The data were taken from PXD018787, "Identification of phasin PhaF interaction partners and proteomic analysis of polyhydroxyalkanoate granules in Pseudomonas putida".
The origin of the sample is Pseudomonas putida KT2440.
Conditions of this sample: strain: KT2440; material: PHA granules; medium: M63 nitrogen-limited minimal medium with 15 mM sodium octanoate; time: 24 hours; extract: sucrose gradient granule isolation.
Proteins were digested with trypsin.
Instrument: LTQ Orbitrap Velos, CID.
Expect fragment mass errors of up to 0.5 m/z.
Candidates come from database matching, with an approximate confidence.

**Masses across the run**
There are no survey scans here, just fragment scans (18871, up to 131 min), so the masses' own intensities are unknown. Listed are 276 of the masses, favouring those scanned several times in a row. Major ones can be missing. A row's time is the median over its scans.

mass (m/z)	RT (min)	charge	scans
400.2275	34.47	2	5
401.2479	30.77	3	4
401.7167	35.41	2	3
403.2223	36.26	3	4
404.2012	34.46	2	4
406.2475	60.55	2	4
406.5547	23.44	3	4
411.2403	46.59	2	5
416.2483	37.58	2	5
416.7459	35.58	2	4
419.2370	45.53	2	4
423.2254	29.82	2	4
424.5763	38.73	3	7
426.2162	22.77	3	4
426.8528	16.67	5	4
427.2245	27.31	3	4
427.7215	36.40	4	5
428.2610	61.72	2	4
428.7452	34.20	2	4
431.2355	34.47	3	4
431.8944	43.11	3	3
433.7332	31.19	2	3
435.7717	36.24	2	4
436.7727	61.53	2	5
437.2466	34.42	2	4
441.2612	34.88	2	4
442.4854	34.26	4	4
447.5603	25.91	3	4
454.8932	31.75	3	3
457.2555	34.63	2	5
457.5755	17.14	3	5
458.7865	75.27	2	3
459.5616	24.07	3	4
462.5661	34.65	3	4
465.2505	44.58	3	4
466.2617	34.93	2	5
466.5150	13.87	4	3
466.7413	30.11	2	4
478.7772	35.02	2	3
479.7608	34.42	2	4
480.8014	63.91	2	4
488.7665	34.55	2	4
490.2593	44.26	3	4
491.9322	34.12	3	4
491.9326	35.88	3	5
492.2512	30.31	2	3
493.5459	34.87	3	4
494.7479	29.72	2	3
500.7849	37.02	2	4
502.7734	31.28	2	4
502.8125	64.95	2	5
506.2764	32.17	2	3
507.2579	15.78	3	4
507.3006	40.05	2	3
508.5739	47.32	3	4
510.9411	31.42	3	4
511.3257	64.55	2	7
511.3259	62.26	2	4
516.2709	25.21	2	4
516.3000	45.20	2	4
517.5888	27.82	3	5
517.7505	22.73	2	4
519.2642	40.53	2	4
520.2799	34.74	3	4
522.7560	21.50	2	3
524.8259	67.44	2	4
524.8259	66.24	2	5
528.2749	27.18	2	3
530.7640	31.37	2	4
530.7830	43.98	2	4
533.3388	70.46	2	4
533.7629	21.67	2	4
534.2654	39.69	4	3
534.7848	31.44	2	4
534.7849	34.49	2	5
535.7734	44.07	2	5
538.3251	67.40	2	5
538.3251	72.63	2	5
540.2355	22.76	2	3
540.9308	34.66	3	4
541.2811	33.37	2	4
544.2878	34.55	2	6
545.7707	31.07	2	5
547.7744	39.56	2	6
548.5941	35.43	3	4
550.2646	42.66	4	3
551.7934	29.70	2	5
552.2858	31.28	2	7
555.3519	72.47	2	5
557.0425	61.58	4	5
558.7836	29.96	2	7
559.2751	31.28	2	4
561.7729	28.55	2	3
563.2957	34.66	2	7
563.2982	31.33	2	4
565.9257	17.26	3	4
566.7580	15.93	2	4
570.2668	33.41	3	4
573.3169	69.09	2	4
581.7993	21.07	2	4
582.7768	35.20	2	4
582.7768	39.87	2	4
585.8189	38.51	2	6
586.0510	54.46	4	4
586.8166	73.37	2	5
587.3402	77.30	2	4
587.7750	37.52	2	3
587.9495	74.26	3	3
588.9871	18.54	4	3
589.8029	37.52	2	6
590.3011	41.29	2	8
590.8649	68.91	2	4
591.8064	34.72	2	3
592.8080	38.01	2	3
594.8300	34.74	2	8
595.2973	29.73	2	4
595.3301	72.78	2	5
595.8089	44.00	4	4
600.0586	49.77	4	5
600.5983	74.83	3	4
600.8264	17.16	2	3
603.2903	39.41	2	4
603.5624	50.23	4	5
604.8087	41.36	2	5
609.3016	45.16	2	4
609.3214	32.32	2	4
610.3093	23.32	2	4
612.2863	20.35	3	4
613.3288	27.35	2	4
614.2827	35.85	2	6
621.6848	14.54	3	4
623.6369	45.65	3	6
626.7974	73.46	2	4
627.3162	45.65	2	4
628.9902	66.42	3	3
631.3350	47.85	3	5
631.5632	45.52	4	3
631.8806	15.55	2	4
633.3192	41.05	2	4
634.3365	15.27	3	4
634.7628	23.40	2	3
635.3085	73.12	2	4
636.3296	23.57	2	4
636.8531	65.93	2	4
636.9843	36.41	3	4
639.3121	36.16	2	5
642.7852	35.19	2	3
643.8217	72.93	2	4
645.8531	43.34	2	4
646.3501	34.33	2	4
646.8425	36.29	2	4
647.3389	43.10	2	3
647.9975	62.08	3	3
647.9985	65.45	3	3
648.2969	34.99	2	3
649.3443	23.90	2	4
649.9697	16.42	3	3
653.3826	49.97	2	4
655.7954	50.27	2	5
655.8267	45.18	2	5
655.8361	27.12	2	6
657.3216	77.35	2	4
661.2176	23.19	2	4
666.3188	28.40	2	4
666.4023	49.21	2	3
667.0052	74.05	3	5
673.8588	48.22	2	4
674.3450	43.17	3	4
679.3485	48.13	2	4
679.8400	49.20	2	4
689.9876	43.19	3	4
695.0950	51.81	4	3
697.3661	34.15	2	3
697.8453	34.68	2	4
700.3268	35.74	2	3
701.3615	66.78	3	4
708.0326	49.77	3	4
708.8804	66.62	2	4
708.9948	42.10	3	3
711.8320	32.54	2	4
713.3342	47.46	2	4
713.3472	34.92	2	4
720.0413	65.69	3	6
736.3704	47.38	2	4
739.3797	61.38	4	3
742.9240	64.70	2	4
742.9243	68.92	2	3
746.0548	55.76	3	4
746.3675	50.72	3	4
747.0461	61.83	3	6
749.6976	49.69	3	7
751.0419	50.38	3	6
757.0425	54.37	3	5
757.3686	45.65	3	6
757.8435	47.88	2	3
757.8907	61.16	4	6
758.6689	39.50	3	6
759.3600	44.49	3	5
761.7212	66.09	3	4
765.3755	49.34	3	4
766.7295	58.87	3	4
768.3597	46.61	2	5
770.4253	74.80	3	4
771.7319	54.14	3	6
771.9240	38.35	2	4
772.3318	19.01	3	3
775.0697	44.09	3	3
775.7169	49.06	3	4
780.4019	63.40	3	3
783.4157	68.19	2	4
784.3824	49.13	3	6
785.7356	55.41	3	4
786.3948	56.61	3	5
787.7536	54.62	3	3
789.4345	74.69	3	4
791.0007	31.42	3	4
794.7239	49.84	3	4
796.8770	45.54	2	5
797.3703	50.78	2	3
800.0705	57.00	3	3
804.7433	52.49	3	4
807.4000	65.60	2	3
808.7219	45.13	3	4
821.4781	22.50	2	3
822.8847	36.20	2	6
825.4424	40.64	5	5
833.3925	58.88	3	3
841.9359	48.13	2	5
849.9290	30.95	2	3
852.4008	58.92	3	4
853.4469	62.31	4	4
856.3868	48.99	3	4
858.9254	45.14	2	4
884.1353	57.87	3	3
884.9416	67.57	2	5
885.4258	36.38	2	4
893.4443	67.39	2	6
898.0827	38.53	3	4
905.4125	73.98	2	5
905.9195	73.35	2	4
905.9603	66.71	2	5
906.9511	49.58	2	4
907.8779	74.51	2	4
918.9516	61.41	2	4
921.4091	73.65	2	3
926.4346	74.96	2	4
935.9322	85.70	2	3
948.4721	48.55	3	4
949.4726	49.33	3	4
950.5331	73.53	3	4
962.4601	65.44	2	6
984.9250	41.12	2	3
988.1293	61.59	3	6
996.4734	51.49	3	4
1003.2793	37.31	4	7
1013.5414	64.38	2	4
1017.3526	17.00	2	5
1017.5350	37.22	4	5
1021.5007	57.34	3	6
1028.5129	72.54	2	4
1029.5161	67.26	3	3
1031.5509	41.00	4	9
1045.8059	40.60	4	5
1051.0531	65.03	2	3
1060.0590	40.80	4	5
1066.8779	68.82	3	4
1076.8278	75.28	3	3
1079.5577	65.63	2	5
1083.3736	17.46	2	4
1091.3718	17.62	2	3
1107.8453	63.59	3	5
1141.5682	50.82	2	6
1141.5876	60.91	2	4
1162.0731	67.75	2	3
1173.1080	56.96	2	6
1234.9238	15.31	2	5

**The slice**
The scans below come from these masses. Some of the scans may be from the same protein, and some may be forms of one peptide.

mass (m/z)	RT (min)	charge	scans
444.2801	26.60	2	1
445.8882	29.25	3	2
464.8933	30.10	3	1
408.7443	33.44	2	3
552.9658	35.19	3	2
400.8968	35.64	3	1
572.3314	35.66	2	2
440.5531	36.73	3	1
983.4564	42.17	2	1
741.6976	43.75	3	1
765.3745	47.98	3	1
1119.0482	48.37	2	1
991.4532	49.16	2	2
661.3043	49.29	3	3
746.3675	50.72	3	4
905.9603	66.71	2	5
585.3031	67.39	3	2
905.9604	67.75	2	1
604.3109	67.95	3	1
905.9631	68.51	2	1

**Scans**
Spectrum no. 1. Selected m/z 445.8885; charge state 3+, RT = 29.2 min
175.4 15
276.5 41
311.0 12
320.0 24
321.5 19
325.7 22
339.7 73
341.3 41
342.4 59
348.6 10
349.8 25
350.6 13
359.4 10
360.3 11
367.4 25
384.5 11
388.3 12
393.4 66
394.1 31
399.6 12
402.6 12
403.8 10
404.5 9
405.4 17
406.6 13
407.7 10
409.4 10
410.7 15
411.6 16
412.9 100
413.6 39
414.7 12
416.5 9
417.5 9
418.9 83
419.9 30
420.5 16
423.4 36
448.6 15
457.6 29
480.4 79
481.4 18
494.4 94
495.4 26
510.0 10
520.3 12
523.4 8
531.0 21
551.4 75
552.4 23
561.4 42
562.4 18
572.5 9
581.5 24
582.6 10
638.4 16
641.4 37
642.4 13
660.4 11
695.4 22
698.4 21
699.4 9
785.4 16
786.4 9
Best candidate: HASAIASGM[+15.9949]AFTR
Confidence in the match: 0.90
Other contenders: none close
From: Probable cytosol aminopeptidase (pepA, Q88P73)
Fragment ions: 412.9 = b9-H2O++, 494.4 = y4, 480.4 = b5, 551.4 = b6, 393.4 = y7++, 276.5 = b6++, 641.4 = y5, 423.4 = y3, 457.6 = b10++, 495.4 = y4 isotope, 349.8 = y6++, 581.5 = b12++, 320.0 = b7++, 552.4 = b6 isotope, 695.4 = b8, 698.4 = y6, 531.0 = b11++, 481.4 = b5 isotope, 785.4 = y7, 638.4 = b7, 642.4 = y5 isotope, 348.6 = b8++, 699.4 = y6 isotope, 786.4 = y7 isotope

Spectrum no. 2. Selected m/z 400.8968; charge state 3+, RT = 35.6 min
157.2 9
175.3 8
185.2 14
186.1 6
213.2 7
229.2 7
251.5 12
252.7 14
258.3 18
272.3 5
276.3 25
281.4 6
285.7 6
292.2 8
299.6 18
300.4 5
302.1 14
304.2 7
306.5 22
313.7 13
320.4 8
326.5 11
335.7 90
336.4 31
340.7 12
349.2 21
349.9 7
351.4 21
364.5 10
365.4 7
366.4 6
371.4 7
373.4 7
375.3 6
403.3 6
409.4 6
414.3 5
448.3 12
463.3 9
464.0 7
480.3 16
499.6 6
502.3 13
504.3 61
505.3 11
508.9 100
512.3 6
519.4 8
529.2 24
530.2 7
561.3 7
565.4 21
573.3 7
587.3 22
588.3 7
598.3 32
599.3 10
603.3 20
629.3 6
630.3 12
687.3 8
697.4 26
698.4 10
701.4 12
Best candidate: ALKVE[+57.0215]VLDEK
Confidence in the match: 0.65
Other contenders: ALK[+57.0215]VEVLDEK (confidence 0.10)
The peaks do not settle the modification site.
From: Probable cytosol aminopeptidase (pepA, Q88P73), if the peptide is right
Fragment ions under the best match: 508.9 = y8++, 504.3 = y4, 598.3 = b5, 697.4 = b6, 276.3 = y2, 349.2 = b6++, 565.4 = y9++, 603.3 = y5, 299.6 = b5++, 252.7 = y4++, 185.2 = b2, 505.3 = y4 isotope, 698.4 = b6 isotope, 599.3 = b5 isotope, 157.2 = b3++ or a2, 463.3 = b8++

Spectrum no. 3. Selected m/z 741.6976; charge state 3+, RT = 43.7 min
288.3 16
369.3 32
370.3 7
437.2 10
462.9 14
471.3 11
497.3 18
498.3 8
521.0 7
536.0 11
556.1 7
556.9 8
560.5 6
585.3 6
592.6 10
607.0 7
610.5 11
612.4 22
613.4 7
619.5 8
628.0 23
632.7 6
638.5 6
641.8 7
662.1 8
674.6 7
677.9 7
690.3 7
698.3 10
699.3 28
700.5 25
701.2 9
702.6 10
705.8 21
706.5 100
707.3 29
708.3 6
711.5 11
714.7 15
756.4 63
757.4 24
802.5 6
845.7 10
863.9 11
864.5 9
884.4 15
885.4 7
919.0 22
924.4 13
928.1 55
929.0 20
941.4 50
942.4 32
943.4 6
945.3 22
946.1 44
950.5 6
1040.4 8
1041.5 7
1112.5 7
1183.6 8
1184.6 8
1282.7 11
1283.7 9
Best candidate: IKDLGM[+15.9949]GAFYAVGQGSDQPPR
Confidence in the match: 0.99
Other contenders: none close
From: Probable cytosol aminopeptidase (pepA, Q88P73)
Fragment ions: 756.4 = y7, 928.1 = b18++, 941.4 = y9, 369.3 = y3, 942.4 = y9 isotope, 699.3 = y6, 757.4 = y7 isotope, 612.4 = y5, 919.0 = b18-H2O++, 497.3 = y4, 884.4 = y8, 924.4 = y9-NH3, 863.9 = b17++, 711.5 = y13++, 471.3 = y9++, 1282.7 = b12, 702.6 = y13-H2O++, 592.6 = b11++, 1283.7 = b12 isotope, 498.3 = y4 isotope, 1183.6 = b11, 1040.4 = y10, 370.3 = y3 isotope, 641.8 = b12++, 1112.5 = b10, 885.4 = y8 isotope, 521.0 = y10++, 613.4 = y5 isotope, 802.5 = b8

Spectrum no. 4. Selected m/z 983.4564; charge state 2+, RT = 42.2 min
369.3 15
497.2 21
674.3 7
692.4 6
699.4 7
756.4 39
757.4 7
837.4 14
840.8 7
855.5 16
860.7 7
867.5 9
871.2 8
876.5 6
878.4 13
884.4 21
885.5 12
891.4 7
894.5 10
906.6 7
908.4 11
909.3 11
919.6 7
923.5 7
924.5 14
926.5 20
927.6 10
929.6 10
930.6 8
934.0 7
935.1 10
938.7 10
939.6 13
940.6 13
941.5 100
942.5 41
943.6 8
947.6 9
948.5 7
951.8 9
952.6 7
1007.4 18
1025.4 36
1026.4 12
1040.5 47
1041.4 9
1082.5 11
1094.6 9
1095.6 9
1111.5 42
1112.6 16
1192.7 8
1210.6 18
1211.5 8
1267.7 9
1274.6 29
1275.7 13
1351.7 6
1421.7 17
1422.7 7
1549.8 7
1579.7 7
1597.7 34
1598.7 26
Compared with scan 3, this peptide measures about 257.17 Da lighter. Shared peaks include that scan's y3, y4, y6, y7, y8, y9 and y10. Shifted by that mass: that scan's b10 to 855.5 (b8 here), b12 to 1025.4 (b10 here).
Best candidate: DLGMGAFYAVGQGSDQPPR
Confidence in the match: 0.99
Other contenders: none close
From: Probable cytosol aminopeptidase (pepA, Q88P73)
Fragment ions: 941.5 = y9, 1040.5 = y10, 1111.5 = y11, 942.5 = y9 isotope, 756.4 = y7, 1025.4 = b10, 1597.7 = b16, 1274.6 = y12, 1598.7 = b16 isotope, 884.4 = y8, 497.2 = y4, 1007.4 = b10-H2O, 1210.6 = b12, 1421.7 = y13, 855.5 = b8, 1112.6 = y11 isotope, 369.3 = y3, 837.4 = b8-H2O, 924.5 = y9-NH3, 1275.7 = y12 isotope, 885.5 = y8 isotope, 1026.4 = b10 isotope, 908.4 = b9-H2O, 1082.5 = b11, 1041.4 = y10 isotope, 1094.6 = y11-NH3, 1267.7 = b13, 1211.5 = b12 isotope, 1549.8 = y15, 1579.7 = b16-H2O, 923.5 = y9-H2O, 674.3 = b7-H2O, 699.4 = y6, 757.4 = y7 isotope, 1422.7 = y13 isotope, 840.8 = y16++, 692.4 = b7

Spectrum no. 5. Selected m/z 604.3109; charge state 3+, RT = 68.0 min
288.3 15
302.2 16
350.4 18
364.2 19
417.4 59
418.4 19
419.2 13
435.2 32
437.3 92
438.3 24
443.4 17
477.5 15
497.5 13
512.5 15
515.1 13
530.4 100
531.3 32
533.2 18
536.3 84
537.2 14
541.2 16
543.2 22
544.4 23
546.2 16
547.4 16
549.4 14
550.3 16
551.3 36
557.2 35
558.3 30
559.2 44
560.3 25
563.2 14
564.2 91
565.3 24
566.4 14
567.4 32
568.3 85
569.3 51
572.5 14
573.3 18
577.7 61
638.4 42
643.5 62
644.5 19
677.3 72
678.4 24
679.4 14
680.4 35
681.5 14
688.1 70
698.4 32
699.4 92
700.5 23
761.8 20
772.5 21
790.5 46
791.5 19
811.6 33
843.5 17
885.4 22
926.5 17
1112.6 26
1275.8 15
Best candidate: [+57.0215]-LLAETLLDGEYVFDR
Confidence in the match: 0.20
Other contenders: LLAE[+57.0215]TLLDGEYVFDR (confidence 0.15)
The peaks do not settle the modification site.
From: Probable cytosol aminopeptidase (pepA, Q88P73), if the peptide is right
Fragment ions under the best match: 699.4 = y5, 437.3 = y3, 536.3 = y4, 688.1 = b12++, 638.4 = b11++, 680.4 = b6-H2O, 557.2 = b10++ or y9++, 811.6 = b7, 698.4 = b6, 567.4 = b5-H2O, 1112.6 = b10, 438.3 = y3 isotope, 700.5 = y5 isotope, 885.4 = y7, 761.8 = b13++, 350.4 = y5++, 443.4 = y7++, 926.5 = b8, 1275.8 = b11, 681.5 = b6-H2O isotope, 537.2 = y4 isotope

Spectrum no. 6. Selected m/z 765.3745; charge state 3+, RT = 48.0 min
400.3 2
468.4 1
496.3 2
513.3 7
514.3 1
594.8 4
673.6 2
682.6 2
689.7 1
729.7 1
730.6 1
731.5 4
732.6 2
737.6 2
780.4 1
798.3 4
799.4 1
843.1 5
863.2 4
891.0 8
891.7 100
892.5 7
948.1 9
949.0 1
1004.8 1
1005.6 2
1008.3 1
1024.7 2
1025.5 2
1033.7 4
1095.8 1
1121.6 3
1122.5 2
Best candidate: DLGNLPPNLC[+57.0215]HPSYLAE[+57.0215]QAK
Confidence in the match: 0.20
Other contenders: DLGNLPPNLC[+57.0215]H[+57.0215]PSYLAEQAK (confidence 0.15)
The peaks do not settle the modification site.
From: Probable cytosol aminopeptidase (pepA, Q88P73), if the peptide is right
Fragment ions under the best match: 891.7 = y15++, 948.1 = y16++, 513.3 = b5, 843.1 = y14++, 1033.7 = y18++, 594.8 = y15+++, 514.3 = b5 isotope

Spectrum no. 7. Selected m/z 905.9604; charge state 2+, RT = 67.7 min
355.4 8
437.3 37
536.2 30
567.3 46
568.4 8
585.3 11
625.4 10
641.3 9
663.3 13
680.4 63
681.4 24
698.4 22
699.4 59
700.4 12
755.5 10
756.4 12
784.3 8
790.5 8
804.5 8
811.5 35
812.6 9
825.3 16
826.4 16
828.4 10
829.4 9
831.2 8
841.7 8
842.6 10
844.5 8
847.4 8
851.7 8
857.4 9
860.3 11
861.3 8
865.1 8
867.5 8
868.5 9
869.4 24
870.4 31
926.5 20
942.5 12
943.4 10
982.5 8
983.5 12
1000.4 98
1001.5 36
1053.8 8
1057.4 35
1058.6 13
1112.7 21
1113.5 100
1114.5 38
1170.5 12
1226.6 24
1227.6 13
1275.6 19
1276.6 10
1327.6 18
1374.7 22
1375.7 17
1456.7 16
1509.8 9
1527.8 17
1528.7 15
Best candidate: [+57.0215]-LLAETLLDGEYVFDR
Confidence in the match: 0.75
Other contenders: none close
From: Probable cytosol aminopeptidase (pepA, Q88P73), if the peptide is right
Fragment ions: 1113.5 = y9, 1000.4 = y8, 680.4 = b6-H2O, 699.4 = y5, 567.3 = b5-H2O, 1114.5 = y9 isotope, 437.3 = y3, 1001.5 = y8 isotope, 811.5 = b7, 536.2 = y4, 1226.6 = y10, 698.4 = b6, 1374.7 = b12, 1112.7 = b10, 926.5 = b8, 1275.6 = b11, 1327.6 = y11, 1375.7 = b12 isotope, 1527.8 = y13, 1456.7 = y12, 1528.7 = y13 isotope, 1227.6 = y10 isotope, 983.5 = b9, 700.4 = y5 isotope, 585.3 = b5, 1276.6 = b11 isotope, 828.4 = y6, 1509.8 = y13-H2O, 812.6 = b7 isotope, 568.4 = b5-H2O isotope, 355.4 = b3, 982.5 = y8-H2O, 867.5 = y7-H2O

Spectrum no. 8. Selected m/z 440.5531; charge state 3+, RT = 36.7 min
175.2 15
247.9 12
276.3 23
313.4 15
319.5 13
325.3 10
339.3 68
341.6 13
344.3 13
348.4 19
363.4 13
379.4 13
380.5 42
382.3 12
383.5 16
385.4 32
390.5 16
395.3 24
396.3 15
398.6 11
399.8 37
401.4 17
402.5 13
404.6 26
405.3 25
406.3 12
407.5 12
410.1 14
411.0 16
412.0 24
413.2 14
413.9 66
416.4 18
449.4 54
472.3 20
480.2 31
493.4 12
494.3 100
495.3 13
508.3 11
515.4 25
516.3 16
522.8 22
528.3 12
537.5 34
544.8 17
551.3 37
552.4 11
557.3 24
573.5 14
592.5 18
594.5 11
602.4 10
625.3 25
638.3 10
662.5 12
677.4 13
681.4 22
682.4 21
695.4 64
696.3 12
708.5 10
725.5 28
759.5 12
Compared with scan 1, this peptide measures about 16.01 Da lighter. Recurring here: scan 1's b5, b6, b7, b8, b8++ and y4. Moved by the same mass, divided by the ion's charge: that scan's b10++ to 449.4, b11++ to 522.8, b12++ to 573.5, y5 to 625.3, y6++ to 341.6.
Best candidate: HASAIASGMAFTR
Confidence in the match: 0.99
Other contenders: none close
From: Probable cytosol aminopeptidase (pepA, Q88P73)
Fragment ions: 494.3 = y4, 339.3 = b8-H2O++, 413.9 = b9++, 695.4 = b8, 449.4 = b10++, 551.3 = b6, 385.4 = y7++, 480.2 = b5, 625.3 = y5, 276.3 = b6++ or y2, 522.8 = b11++, 348.4 = b8++, 175.2 = y1, 573.5 = b12++, 677.4 = b8-H2O, 341.6 = y6++, 495.3 = y4 isotope, 696.3 = b8 isotope, 552.4 = b6 isotope, 638.3 = b7

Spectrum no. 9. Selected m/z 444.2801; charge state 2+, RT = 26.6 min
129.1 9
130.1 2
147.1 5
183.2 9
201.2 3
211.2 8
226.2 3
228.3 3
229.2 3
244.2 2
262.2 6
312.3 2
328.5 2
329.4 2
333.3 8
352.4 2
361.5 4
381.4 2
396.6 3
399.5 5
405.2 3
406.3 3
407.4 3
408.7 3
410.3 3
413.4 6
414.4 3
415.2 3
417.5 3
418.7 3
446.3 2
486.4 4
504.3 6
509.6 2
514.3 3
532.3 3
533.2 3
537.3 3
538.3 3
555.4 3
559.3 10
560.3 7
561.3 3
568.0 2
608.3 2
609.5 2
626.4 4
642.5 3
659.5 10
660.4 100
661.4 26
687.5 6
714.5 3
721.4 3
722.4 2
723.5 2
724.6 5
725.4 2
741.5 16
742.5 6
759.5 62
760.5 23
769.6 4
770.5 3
Best candidate: KVTLLADK
Confidence in the match: 0.99
Other contenders: none close
From: Probable cytosol aminopeptidase (pepA, Q88P73)
Fragment ions: 660.4 = y6, 759.5 = y7, 661.4 = y6 isotope, 760.5 = y7 isotope, 741.5 = b7, 559.3 = y5, 129.1 = y1-H2O, 333.3 = y3, 211.2 = b2-NH3, 262.2 = y2, 147.1 = y1, 626.4 = b6, 228.3 = b2, 555.4 = b5, 642.5 = y6-H2O, 609.5 = b6-NH3, 723.5 = b7-H2O, 446.3 = y4, 312.3 = b3-NH3

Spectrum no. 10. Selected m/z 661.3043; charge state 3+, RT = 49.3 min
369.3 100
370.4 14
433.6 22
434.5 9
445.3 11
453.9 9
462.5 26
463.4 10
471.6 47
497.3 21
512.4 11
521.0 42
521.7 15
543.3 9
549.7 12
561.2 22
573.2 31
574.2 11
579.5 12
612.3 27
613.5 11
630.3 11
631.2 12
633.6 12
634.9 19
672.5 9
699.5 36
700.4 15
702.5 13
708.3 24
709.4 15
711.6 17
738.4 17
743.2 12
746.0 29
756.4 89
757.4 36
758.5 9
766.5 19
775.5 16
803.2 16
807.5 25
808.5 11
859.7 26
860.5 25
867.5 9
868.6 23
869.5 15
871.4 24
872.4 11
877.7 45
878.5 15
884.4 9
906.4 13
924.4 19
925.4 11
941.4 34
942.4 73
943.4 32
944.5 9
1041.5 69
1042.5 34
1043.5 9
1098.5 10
Against scan 4, the neutral mass is about 15.99 Da heavier. Shared peaks include that scan's y3, y4, y6, y7, y8 and y9. Shifted by that mass: that scan's b7 to 708.3, b8 to 871.4, b10 to 1041.5, b11 to 1098.5.
Best candidate: DLGM[+15.9949]GAFYAVGQGSDQPPR
Confidence in the match: 0.99
Other contenders: none close
From: Probable cytosol aminopeptidase (pepA, Q88P73)
Fragment ions: 369.3 = y3, 756.4 = y7, 942.4 = b9, 1041.5 = b10, 471.6 = y9++ or b9++, 877.7 = y17++, 521.0 = y10++, 757.4 = y7 isotope, 699.5 = y6, 1042.5 = b10 isotope, 941.4 = y9, 943.4 = b9 isotope, 612.3 = y5, 807.5 = b16++, 871.4 = b8, 708.3 = b7, 561.2 = b6, 497.3 = y4, 924.4 = b9-H2O or y9-NH3, 711.6 = y13++, 775.5 = y15++, 700.4 = y6 isotope, 370.4 = y3 isotope, 549.7 = b11++, 743.2 = b15++, 872.4 = b8 isotope, 1098.5 = b11, 884.4 = y8

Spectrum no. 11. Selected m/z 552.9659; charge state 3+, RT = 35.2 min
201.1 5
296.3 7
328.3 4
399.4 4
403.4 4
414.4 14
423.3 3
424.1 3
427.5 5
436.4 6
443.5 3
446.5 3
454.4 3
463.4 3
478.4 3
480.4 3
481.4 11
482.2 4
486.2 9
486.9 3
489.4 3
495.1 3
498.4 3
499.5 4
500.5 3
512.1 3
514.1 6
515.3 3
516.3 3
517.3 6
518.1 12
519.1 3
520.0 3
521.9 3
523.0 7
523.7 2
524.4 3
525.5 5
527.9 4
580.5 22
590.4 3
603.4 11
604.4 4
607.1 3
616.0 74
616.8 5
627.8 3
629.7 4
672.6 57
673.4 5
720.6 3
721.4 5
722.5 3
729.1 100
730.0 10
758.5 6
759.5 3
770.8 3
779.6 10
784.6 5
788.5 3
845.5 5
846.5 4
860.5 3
Best candidate: VTLLADK[+57.0215]AGQAEVER
Confidence in the match: 0.40
Other contenders: VTLLAD[+57.0215]KAGQAEVER (confidence 0.20); VTLLADKAGQAE[+57.0215]VER (confidence 0.05)
The peaks do not settle the modification site.
From: Probable cytosol aminopeptidase (pepA, Q88P73), if the peptide is right
Fragment ions under the best match: 729.1 = y13++, 616.0 = y11++, 672.6 = y12++, 580.5 = y10++, 481.4 = b5-NH3, 603.4 = y5, 779.6 = y14++, 201.1 = b2, 604.4 = y5 isotope, 403.4 = y3, 498.4 = b5, 788.5 = y7

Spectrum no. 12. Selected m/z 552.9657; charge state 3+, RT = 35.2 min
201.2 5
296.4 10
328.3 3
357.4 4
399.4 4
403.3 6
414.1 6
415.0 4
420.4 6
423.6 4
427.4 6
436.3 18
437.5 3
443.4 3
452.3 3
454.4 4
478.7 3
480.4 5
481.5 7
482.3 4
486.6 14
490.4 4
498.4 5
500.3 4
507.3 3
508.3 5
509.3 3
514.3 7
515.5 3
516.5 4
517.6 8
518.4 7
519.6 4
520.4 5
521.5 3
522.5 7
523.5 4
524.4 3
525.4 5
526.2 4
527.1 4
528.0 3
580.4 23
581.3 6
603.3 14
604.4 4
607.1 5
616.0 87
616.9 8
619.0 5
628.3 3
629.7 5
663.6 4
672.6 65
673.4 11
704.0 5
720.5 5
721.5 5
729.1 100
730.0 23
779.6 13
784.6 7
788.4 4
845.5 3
Best candidate: VTLLADK[+57.0215]AGQAEVER
Confidence in the match: 0.45
Other contenders: VTLLAD[+57.0215]KAGQAEVER (confidence 0.25)
The peaks do not settle the modification site.
From: Probable cytosol aminopeptidase (pepA, Q88P73), if the peptide is right
Fragment ions under the best match: 729.1 = y13++, 616.0 = y11++, 672.6 = y12++, 580.4 = y10++, 603.3 = y5, 486.6 = y13+++, 779.6 = y14++, 296.4 = b3-H2O, 427.4 = b4, 403.3 = y3, 498.4 = b5, 201.2 = b2, 788.4 = y7, 604.4 = y5 isotope

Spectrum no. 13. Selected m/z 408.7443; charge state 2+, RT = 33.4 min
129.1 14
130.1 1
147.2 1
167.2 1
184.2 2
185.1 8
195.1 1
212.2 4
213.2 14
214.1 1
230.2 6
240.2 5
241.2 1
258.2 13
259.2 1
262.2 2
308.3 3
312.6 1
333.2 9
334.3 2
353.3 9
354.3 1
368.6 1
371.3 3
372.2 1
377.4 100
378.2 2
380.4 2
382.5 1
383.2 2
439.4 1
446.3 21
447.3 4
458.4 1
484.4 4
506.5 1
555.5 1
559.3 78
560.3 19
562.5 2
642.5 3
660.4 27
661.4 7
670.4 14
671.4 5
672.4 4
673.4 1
Compared with scan 9, the neutral mass is about 71.07 Da lighter. The peaks in common include that scan's y2, y3, y4, y5 and y6. Moved by the same mass: that scan's b5 to 484.4 (b4 here), b7 to 670.4 (b6 here).
Best candidate: [+57.0215]-VTLLADK
Confidence in the match: 0.75
Other contenders: none close
From: Probable cytosol aminopeptidase (pepA, Q88P73), if the peptide is right
Fragment ions: 559.3 = y5, 660.4 = y6, 446.3 = y4, 560.3 = y5 isotope, 670.4 = b6, 129.1 = a1 or y1-H2O, 258.2 = b2, 353.3 = b3-H2O, 333.2 = y3, 661.4 = y6 isotope, 230.2 = a2, 240.2 = b2-H2O, 671.4 = b6 isotope, 484.4 = b4, 447.3 = y4 isotope, 371.3 = b3, 262.2 = y2, 354.3 = b3-H2O isotope

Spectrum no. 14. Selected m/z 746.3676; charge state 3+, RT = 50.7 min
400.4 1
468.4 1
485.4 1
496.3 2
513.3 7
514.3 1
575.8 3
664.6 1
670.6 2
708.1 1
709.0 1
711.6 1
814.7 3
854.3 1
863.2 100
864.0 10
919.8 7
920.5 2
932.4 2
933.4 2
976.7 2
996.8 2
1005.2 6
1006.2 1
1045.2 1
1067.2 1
Best candidate: DLGNLPPNLC[+57.0215]HPSYLAEQAK
Confidence in the match: 0.90
Other contenders: none close
From: Probable cytosol aminopeptidase (pepA, Q88P73)
Fragment ions: 863.2 = y15++, 919.8 = y16++, 513.3 = b5, 1005.2 = y18++, 575.8 = y15+++, 814.7 = y14++, 514.3 = b5 isotope

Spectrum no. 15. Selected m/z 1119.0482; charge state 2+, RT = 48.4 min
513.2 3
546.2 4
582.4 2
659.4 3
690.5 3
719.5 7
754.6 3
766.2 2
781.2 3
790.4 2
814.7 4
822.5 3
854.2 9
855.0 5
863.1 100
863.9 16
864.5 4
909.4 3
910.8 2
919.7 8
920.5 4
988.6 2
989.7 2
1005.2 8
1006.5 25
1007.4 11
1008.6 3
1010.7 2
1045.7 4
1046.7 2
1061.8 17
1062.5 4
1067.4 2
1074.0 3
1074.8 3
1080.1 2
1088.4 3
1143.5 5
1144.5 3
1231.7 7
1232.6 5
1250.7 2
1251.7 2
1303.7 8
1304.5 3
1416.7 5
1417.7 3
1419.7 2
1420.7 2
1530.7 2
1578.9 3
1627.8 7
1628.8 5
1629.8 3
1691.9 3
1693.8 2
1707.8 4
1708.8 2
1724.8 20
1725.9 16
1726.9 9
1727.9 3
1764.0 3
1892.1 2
Same neutral mass as scan 14, in a different charge state, but 2 min earlier. Shared peaks include that scan's b5, y15++ and y18++.
Best candidate: DLGNLPPNLC[+57.0215]HPSYLAEQAK
Confidence in the match: 0.99
Other contenders: none close
From: Probable cytosol aminopeptidase (pepA, Q88P73)
Fragment ions: 863.1 = y15++, 1006.5 = y9, 1724.8 = y15, 1061.8 = y19++, 1725.9 = y15 isotope, 1007.4 = y9 isotope, 854.2 = y15-H2O++, 1005.2 = y18++, 1303.7 = y11, 1231.7 = b11, 1627.8 = y14, 1143.5 = y10, 1416.7 = y12, 1628.8 = y14 isotope, 1232.6 = b11 isotope, 546.2 = y5, 1707.8 = y15-NH3, 1304.5 = y11 isotope, 1417.7 = y12 isotope, 909.4 = y8, 513.2 = b5, 659.4 = y6, 1578.9 = b14, 690.5 = b7-NH3, 1144.5 = y10 isotope, 1691.9 = b15, 822.5 = y7, 582.4 = a6, 1708.8 = y15-NH3 isotope, 1530.7 = y13, 988.6 = y9-H2O

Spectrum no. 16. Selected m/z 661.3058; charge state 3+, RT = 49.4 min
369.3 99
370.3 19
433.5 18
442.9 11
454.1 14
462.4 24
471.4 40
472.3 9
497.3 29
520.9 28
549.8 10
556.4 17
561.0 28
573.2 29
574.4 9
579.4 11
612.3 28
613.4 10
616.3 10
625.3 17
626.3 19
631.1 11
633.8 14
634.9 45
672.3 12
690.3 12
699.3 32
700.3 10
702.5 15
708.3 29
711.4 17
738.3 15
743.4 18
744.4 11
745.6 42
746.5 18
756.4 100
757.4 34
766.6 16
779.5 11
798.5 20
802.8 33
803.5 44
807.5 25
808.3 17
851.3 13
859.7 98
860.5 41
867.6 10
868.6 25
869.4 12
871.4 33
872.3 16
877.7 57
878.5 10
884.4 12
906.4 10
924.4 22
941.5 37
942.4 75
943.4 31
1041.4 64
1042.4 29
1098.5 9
Same precursor as scan 10 and at about the same time. Recurring here: scan 10's y5, y6, y7, y8, y9, y10++, y13++ and y17++.
Best candidate: DLGM[+15.9949]GAFYAVGQGSDQPPR
Confidence in the match: 0.99
Other contenders: none close
From: Probable cytosol aminopeptidase (pepA, Q88P73)
Fragment ions: 756.4 = y7, 369.3 = y3, 942.4 = b9, 1041.4 = b10, 877.7 = y17++, 471.4 = y9++, 941.5 = y9, 757.4 = y7 isotope, 871.4 = b8, 699.3 = y6, 943.4 = b9 isotope, 497.3 = y4, 1042.4 = b10 isotope, 708.3 = b7, 520.9 = y10++, 612.3 = y5, 807.5 = b16++, 924.4 = b9-H2O or y9-NH3, 798.5 = b16-H2O++, 370.3 = y3 isotope, 743.4 = b15++, 556.4 = y11++, 711.4 = y13++, 872.3 = b8 isotope, 884.4 = y8, 442.9 = y8++, 613.4 = y5 isotope, 700.3 = y6 isotope, 549.8 = b11++, 1098.5 = b11

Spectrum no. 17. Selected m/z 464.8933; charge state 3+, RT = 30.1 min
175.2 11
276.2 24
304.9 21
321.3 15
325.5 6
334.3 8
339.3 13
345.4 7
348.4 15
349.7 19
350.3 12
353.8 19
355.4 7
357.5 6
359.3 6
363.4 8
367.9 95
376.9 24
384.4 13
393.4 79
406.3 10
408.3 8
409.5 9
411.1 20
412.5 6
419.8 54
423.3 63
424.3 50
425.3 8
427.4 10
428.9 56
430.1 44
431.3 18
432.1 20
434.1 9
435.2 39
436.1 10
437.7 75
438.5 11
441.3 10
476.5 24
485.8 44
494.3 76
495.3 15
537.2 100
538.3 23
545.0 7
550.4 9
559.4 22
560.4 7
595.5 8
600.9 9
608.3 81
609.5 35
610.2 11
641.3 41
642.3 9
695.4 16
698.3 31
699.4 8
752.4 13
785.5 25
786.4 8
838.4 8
Best candidate: [+57.0215]-HASAIASGM[+15.9949]AFTR
Confidence in the match: 0.45
Other contenders: H[+57.0215]ASAIASGM[+15.9949]AFTR (confidence 0.25)
The peaks do not settle the modification site.
From: Probable cytosol aminopeptidase (pepA, Q88P73), if the peptide is right
Fragment ions under the best match: 537.2 = b5, 367.9 = b8-H2O++, 608.3 = b6, 393.4 = y7++, 494.3 = y4, 423.3 = y3, 428.9 = y8++, 641.3 = y5, 609.5 = b6 isotope, 698.3 = y6, 785.5 = y7, 376.9 = b8++, 276.2 = y2, 538.3 = b5 isotope, 559.4 = b11++, 304.9 = b6++, 349.7 = y6++, 695.4 = b7, 321.3 = y5++, 348.4 = b7++, 495.3 = y4 isotope, 339.3 = b7-H2O++, 752.4 = b8, 610.2 = b12++, 175.2 = y1, 441.3 = b9-H2O++, 406.3 = b4-H2O or y3-NH3, 600.9 = b12-H2O++, 550.4 = b11-H2O++, 642.3 = y5 isotope, 699.4 = y6 isotope, 786.4 = y7 isotope

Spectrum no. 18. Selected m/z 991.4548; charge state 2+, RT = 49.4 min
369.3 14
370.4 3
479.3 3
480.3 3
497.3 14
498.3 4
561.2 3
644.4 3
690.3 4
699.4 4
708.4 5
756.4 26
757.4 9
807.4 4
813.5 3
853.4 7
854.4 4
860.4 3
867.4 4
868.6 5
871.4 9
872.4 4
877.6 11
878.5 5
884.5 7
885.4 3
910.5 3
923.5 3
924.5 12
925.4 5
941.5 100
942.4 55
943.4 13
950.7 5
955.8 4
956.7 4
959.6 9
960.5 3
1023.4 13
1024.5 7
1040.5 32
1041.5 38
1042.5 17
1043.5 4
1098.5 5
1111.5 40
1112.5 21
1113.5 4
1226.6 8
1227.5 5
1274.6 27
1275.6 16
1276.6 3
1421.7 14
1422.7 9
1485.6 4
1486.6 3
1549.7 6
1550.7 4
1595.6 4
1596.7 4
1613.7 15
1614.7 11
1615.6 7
Same neutral mass as scan 16, at another charge and at about the same time. Shared peaks include that scan's b11, y3, y4, y6, y7, y8, y9 and y17++.
Best candidate: DLGM[+15.9949]GAFYAVGQGSDQPPR
Confidence in the match: 0.99
Other contenders: none close
From: Probable cytosol aminopeptidase (pepA, Q88P73)
Fragment ions: 941.5 = y9, 1111.5 = y11, 1041.5 = b10, 1040.5 = y10, 1274.6 = y12, 756.4 = y7, 1112.5 = y11 isotope, 1042.5 = b10 isotope, 1275.6 = y12 isotope, 1613.7 = b16, 497.3 = y4, 1421.7 = y13, 369.3 = y3, 1023.4 = b10-H2O or y10-NH3, 924.5 = b9-H2O or y9-NH3, 877.6 = y17++, 1614.7 = b16 isotope, 871.4 = b8, 1422.7 = y13 isotope, 757.4 = y7 isotope, 1226.6 = b12, 884.5 = y8, 853.4 = b8-H2O, 1549.7 = y15, 1098.5 = b11, 1227.5 = b12 isotope, 708.4 = b7, 1595.6 = b16-H2O, 872.4 = b8 isotope, 1550.7 = y15 isotope, 1485.6 = b15, 699.4 = y6, 498.3 = y4 isotope, 690.3 = b7-H2O, 867.4 = y8-NH3, 854.4 = b8-H2O isotope, 885.4 = y8 isotope, 923.5 = y9-H2O, 1486.6 = b15 isotope, 561.2 = b6, 479.3 = y4-H2O, 370.4 = y3 isotope

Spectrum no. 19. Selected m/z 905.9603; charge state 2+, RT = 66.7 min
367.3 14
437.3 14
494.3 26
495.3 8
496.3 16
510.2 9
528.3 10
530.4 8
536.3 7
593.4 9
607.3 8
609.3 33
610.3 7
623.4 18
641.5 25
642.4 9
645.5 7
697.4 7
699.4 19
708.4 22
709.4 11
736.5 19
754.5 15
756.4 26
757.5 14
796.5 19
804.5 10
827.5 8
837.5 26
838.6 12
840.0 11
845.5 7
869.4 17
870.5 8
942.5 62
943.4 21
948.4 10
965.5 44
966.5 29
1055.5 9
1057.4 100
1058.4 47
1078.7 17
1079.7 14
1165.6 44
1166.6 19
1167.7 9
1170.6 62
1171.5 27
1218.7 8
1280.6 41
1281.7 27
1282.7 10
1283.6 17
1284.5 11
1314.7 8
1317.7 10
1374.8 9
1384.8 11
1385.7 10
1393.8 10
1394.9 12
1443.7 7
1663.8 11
Best candidate: LLAETLLDGEYVFD[+57.0215]R
Confidence in the match: 0.70
Other contenders: none close
From: Probable cytosol aminopeptidase (pepA, Q88P73), if the peptide is right
Fragment ions: 1057.4 = y8, 942.5 = y7, 1170.6 = y9, 1058.4 = y8 isotope, 1171.5 = y9 isotope, 494.3 = y3, 756.4 = y5, 641.5 = b6, 943.4 = y7 isotope, 736.5 = b7-H2O, 623.4 = b6-H2O, 1283.6 = y10, 869.4 = b8, 754.5 = b7, 757.5 = y5 isotope, 1284.5 = y10 isotope, 1384.8 = y11, 1317.7 = b12, 528.3 = b5, 1385.7 = y11 isotope, 593.4 = y4, 642.4 = b6 isotope, 1055.5 = b10, 870.5 = b8 isotope, 1218.7 = b11, 495.3 = y3 isotope

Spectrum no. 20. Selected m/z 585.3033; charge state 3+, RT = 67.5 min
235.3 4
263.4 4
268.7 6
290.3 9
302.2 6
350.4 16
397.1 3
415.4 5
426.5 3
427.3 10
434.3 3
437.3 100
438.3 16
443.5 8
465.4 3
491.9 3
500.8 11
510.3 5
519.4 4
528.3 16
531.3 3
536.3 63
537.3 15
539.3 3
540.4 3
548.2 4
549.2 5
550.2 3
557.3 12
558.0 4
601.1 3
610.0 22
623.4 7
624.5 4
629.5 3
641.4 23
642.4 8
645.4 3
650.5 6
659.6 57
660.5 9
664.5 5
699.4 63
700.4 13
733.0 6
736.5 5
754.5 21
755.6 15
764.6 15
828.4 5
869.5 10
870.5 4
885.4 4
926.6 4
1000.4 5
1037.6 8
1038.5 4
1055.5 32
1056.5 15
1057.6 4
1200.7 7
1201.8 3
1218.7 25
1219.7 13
Best candidate: LLAETLLDGEYVFDR
Confidence in the match: 0.99
Other contenders: none close
From: Probable cytosol aminopeptidase (pepA, Q88P73)
Fragment ions: 437.3 = y3, 536.3 = y4, 699.4 = y5, 659.6 = b12++, 1055.5 = b10, 1218.7 = b11, 641.4 = b6, 610.0 = b11++, 754.5 = b7, 350.4 = y5++, 438.3 = y3 isotope, 528.3 = b5 or b10++, 764.6 = y13++, 537.3 = y4 isotope, 1056.5 = b10 isotope, 700.4 = y5 isotope, 1219.7 = b11 isotope, 557.3 = y9++, 500.8 = y8++, 869.5 = b8, 427.3 = b4, 290.3 = y2, 642.4 = b6 isotope, 443.5 = y7++, 1037.6 = b10-H2O, 1200.7 = b11-H2O, 623.4 = b6-H2O, 733.0 = b13++, 268.7 = y4++, 650.5 = b12-H2O++, 736.5 = b7-H2O, 1000.4 = y8, 664.5 = y11++, 510.3 = b5-H2O, 828.4 = y6, 870.5 = b8 isotope, 885.4 = y7, 926.6 = b9, 1038.5 = b10-H2O isotope, 1201.8 = b11-H2O isotope

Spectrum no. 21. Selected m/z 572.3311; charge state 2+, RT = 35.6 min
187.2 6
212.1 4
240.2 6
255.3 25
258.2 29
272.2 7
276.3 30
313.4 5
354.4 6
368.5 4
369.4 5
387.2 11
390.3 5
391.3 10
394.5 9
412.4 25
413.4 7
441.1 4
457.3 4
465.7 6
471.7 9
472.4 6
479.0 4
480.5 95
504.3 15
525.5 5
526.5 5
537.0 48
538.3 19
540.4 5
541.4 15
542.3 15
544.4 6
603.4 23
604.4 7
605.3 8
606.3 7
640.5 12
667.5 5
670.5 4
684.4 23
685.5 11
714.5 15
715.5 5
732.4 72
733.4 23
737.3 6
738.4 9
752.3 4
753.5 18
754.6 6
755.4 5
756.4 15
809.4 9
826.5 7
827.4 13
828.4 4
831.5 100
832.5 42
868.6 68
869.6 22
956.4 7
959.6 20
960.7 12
Best candidate: ALKVEVLDEK
Confidence in the match: 0.99
Other contenders: none close
From: Probable cytosol aminopeptidase (pepA, Q88P73)
Fragment ions: 831.5 = y7, 480.5 = y8++, 732.4 = y6, 868.6 = b8, 537.0 = y9++, 832.5 = y7 isotope, 276.3 = y2, 258.2 = y2-H2O, 412.4 = b4, 603.4 = y5, 733.4 = y6 isotope, 869.6 = b8 isotope, 959.6 = y8, 753.5 = b7, 504.3 = y4, 541.4 = b5, 714.5 = y6-H2O, 960.7 = y8 isotope, 640.5 = b6, 391.3 = y3, 604.4 = y5 isotope, 413.4 = b4 isotope, 754.6 = b7 isotope, 313.4 = b3

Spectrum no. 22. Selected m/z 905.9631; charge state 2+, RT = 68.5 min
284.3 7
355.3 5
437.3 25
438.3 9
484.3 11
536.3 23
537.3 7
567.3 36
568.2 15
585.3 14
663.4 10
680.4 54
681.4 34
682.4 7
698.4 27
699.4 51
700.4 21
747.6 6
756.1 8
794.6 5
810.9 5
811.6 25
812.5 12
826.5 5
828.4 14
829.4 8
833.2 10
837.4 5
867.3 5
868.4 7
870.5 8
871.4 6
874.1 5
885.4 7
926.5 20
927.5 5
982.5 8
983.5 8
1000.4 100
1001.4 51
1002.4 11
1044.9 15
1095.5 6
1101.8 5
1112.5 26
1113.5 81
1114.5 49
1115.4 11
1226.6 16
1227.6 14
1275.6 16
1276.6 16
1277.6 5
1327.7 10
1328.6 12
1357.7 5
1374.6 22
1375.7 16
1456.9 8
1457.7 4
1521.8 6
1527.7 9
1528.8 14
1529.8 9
Against scan 20, this peptide measures about 57.02 Da heavier. The peaks in common include that scan's y3, y4, y5, y6, y7 and y8. Shifted by that mass: scan 20's b4 to 484.3, b6 to 698.4, b7 to 811.6, b8 to 926.5, b10 to 1112.5.
Best candidate: [+57.0215]-LLAETLLDGEYVFDR
Confidence in the match: 0.70
Other contenders: none close
From: Probable cytosol aminopeptidase (pepA, Q88P73), if the peptide is right
Fragment ions: 1000.4 = y8, 1113.5 = y9, 680.4 = b6-H2O, 1001.4 = y8 isotope, 699.4 = y5, 1114.5 = y9 isotope, 567.3 = b5-H2O, 698.4 = b6, 1112.5 = b10, 437.3 = y3, 811.6 = b7, 536.3 = y4, 1374.6 = b12, 700.4 = y5 isotope, 926.5 = b8, 1375.7 = b12 isotope, 1226.6 = y10, 1275.6 = b11, 568.2 = b5-H2O isotope, 585.3 = b5, 1227.6 = y10 isotope, 828.4 = y6, 812.5 = b7 isotope, 484.3 = b4, 1327.7 = y11, 1527.7 = y13, 438.3 = y3 isotope, 982.5 = y8-H2O, 829.4 = y6 isotope, 1456.9 = y12, 868.4 = y7-NH3, 537.3 = y4 isotope, 284.3 = b2, 885.4 = y7, 1095.5 = y9-H2O, 1521.8 = b13, 1357.7 = b12-NH3, 867.3 = y7-H2O, 355.3 = b3, 927.5 = b8 isotope, 1457.7 = y12 isotope

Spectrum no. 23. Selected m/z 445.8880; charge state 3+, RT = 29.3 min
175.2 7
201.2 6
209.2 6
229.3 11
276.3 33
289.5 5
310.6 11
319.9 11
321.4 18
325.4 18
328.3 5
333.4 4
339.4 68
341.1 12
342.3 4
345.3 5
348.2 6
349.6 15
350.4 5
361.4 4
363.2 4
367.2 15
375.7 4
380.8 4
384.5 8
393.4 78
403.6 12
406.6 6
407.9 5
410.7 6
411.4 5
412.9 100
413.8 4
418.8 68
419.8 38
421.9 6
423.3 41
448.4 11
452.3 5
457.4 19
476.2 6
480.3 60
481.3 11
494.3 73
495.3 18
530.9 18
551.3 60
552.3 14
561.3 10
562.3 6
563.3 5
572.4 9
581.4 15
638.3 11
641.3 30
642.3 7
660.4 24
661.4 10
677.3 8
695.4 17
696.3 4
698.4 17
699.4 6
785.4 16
The same precursor as scan 1 and at about the same time. Shared peaks include that scan's b12++, y3, y4, y5, y6, y6++, y7 and y7++.
Best candidate: HASAIASGM[+15.9949]AFTR
Confidence in the match: 0.90
Other contenders: none close
From: Probable cytosol aminopeptidase (pepA, Q88P73)
Fragment ions: 412.9 = b9-H2O++, 393.4 = y7++, 494.3 = y4, 339.4 = b8-H2O++, 480.3 = b5, 551.3 = b6, 423.3 = y3, 276.3 = b6++ or y2, 641.3 = y5, 457.4 = b10++, 495.3 = y4 isotope, 530.9 = b11++, 321.4 = y5++, 695.4 = b8, 698.4 = y6, 785.4 = y7, 367.2 = b4, 349.6 = y6++, 581.4 = b12++, 552.3 = b6 isotope, 481.3 = b5 isotope, 319.9 = b7++, 310.6 = b7-H2O++, 448.4 = b10-H2O++, 638.3 = b7, 572.4 = b12-H2O++, 677.3 = b8-H2O, 642.3 = y5 isotope, 175.2 = y1, 699.4 = y6 isotope, 348.2 = b8++, 421.9 = b9++, 209.2 = b2, 452.3 = a5, 696.3 = b8 isotope

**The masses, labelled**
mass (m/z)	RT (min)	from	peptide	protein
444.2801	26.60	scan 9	KVTLLADK	pepA
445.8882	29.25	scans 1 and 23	HASAIASGM[+15.9949]AFTR	pepA
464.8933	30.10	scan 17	[+57.0215]-HASAIASGM[+15.9949]AFTR (only a guess)	pepA, if the peptide is right
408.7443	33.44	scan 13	[+57.0215]-VTLLADK (uncertain)	pepA, if the peptide is right
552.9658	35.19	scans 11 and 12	VTLLADK[+57.0215]AGQAEVER (only a guess)	pepA, if the peptide is right
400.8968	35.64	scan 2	ALKVE[+57.0215]VLDEK (uncertain)	pepA, if the peptide is right
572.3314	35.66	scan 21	ALKVEVLDEK	pepA
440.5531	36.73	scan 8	HASAIASGMAFTR	pepA
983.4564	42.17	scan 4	DLGMGAFYAVGQGSDQPPR	pepA
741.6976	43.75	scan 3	IKDLGM[+15.9949]GAFYAVGQGSDQPPR	pepA
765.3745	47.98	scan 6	DLGNLPPNLC[+57.0215]HPSYLAE[+57.0215]QAK (only a guess)	pepA, if the peptide is right
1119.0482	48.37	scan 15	DLGNLPPNLC[+57.0215]HPSYLAEQAK	pepA
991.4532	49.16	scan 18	DLGM[+15.9949]GAFYAVGQGSDQPPR	pepA
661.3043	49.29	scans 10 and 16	DLGM[+15.9949]GAFYAVGQGSDQPPR	pepA
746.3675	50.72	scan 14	DLGNLPPNLC[+57.0215]HPSYLAEQAK	pepA
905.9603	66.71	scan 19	LLAETLLDGEYVFD[+57.0215]R (uncertain)	pepA, if the peptide is right
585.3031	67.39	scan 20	LLAETLLDGEYVFDR	pepA
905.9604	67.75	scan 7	[+57.0215]-LLAETLLDGEYVFDR (uncertain)	pepA, if the peptide is right
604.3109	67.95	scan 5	[+57.0215]-LLAETLLDGEYVFDR (only a guess)	pepA, if the peptide is right
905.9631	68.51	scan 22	[+57.0215]-LLAETLLDGEYVFDR (uncertain)	pepA, if the peptide is right

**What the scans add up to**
- Scans 1, 3, 4, 8, 9, 10, 14, 15, 16, 18, 20, 21 and 23: 7 peptides of Probable cytosol aminopeptidase (pepA, Q88P73). These scans cover residues 129-143, 156-163, 175-207, 215-224 and 226-246 of its 497 residues. Scans 2, 5, 6, 7, 11, 12, 13, 17, 19 and 22 may belong here too.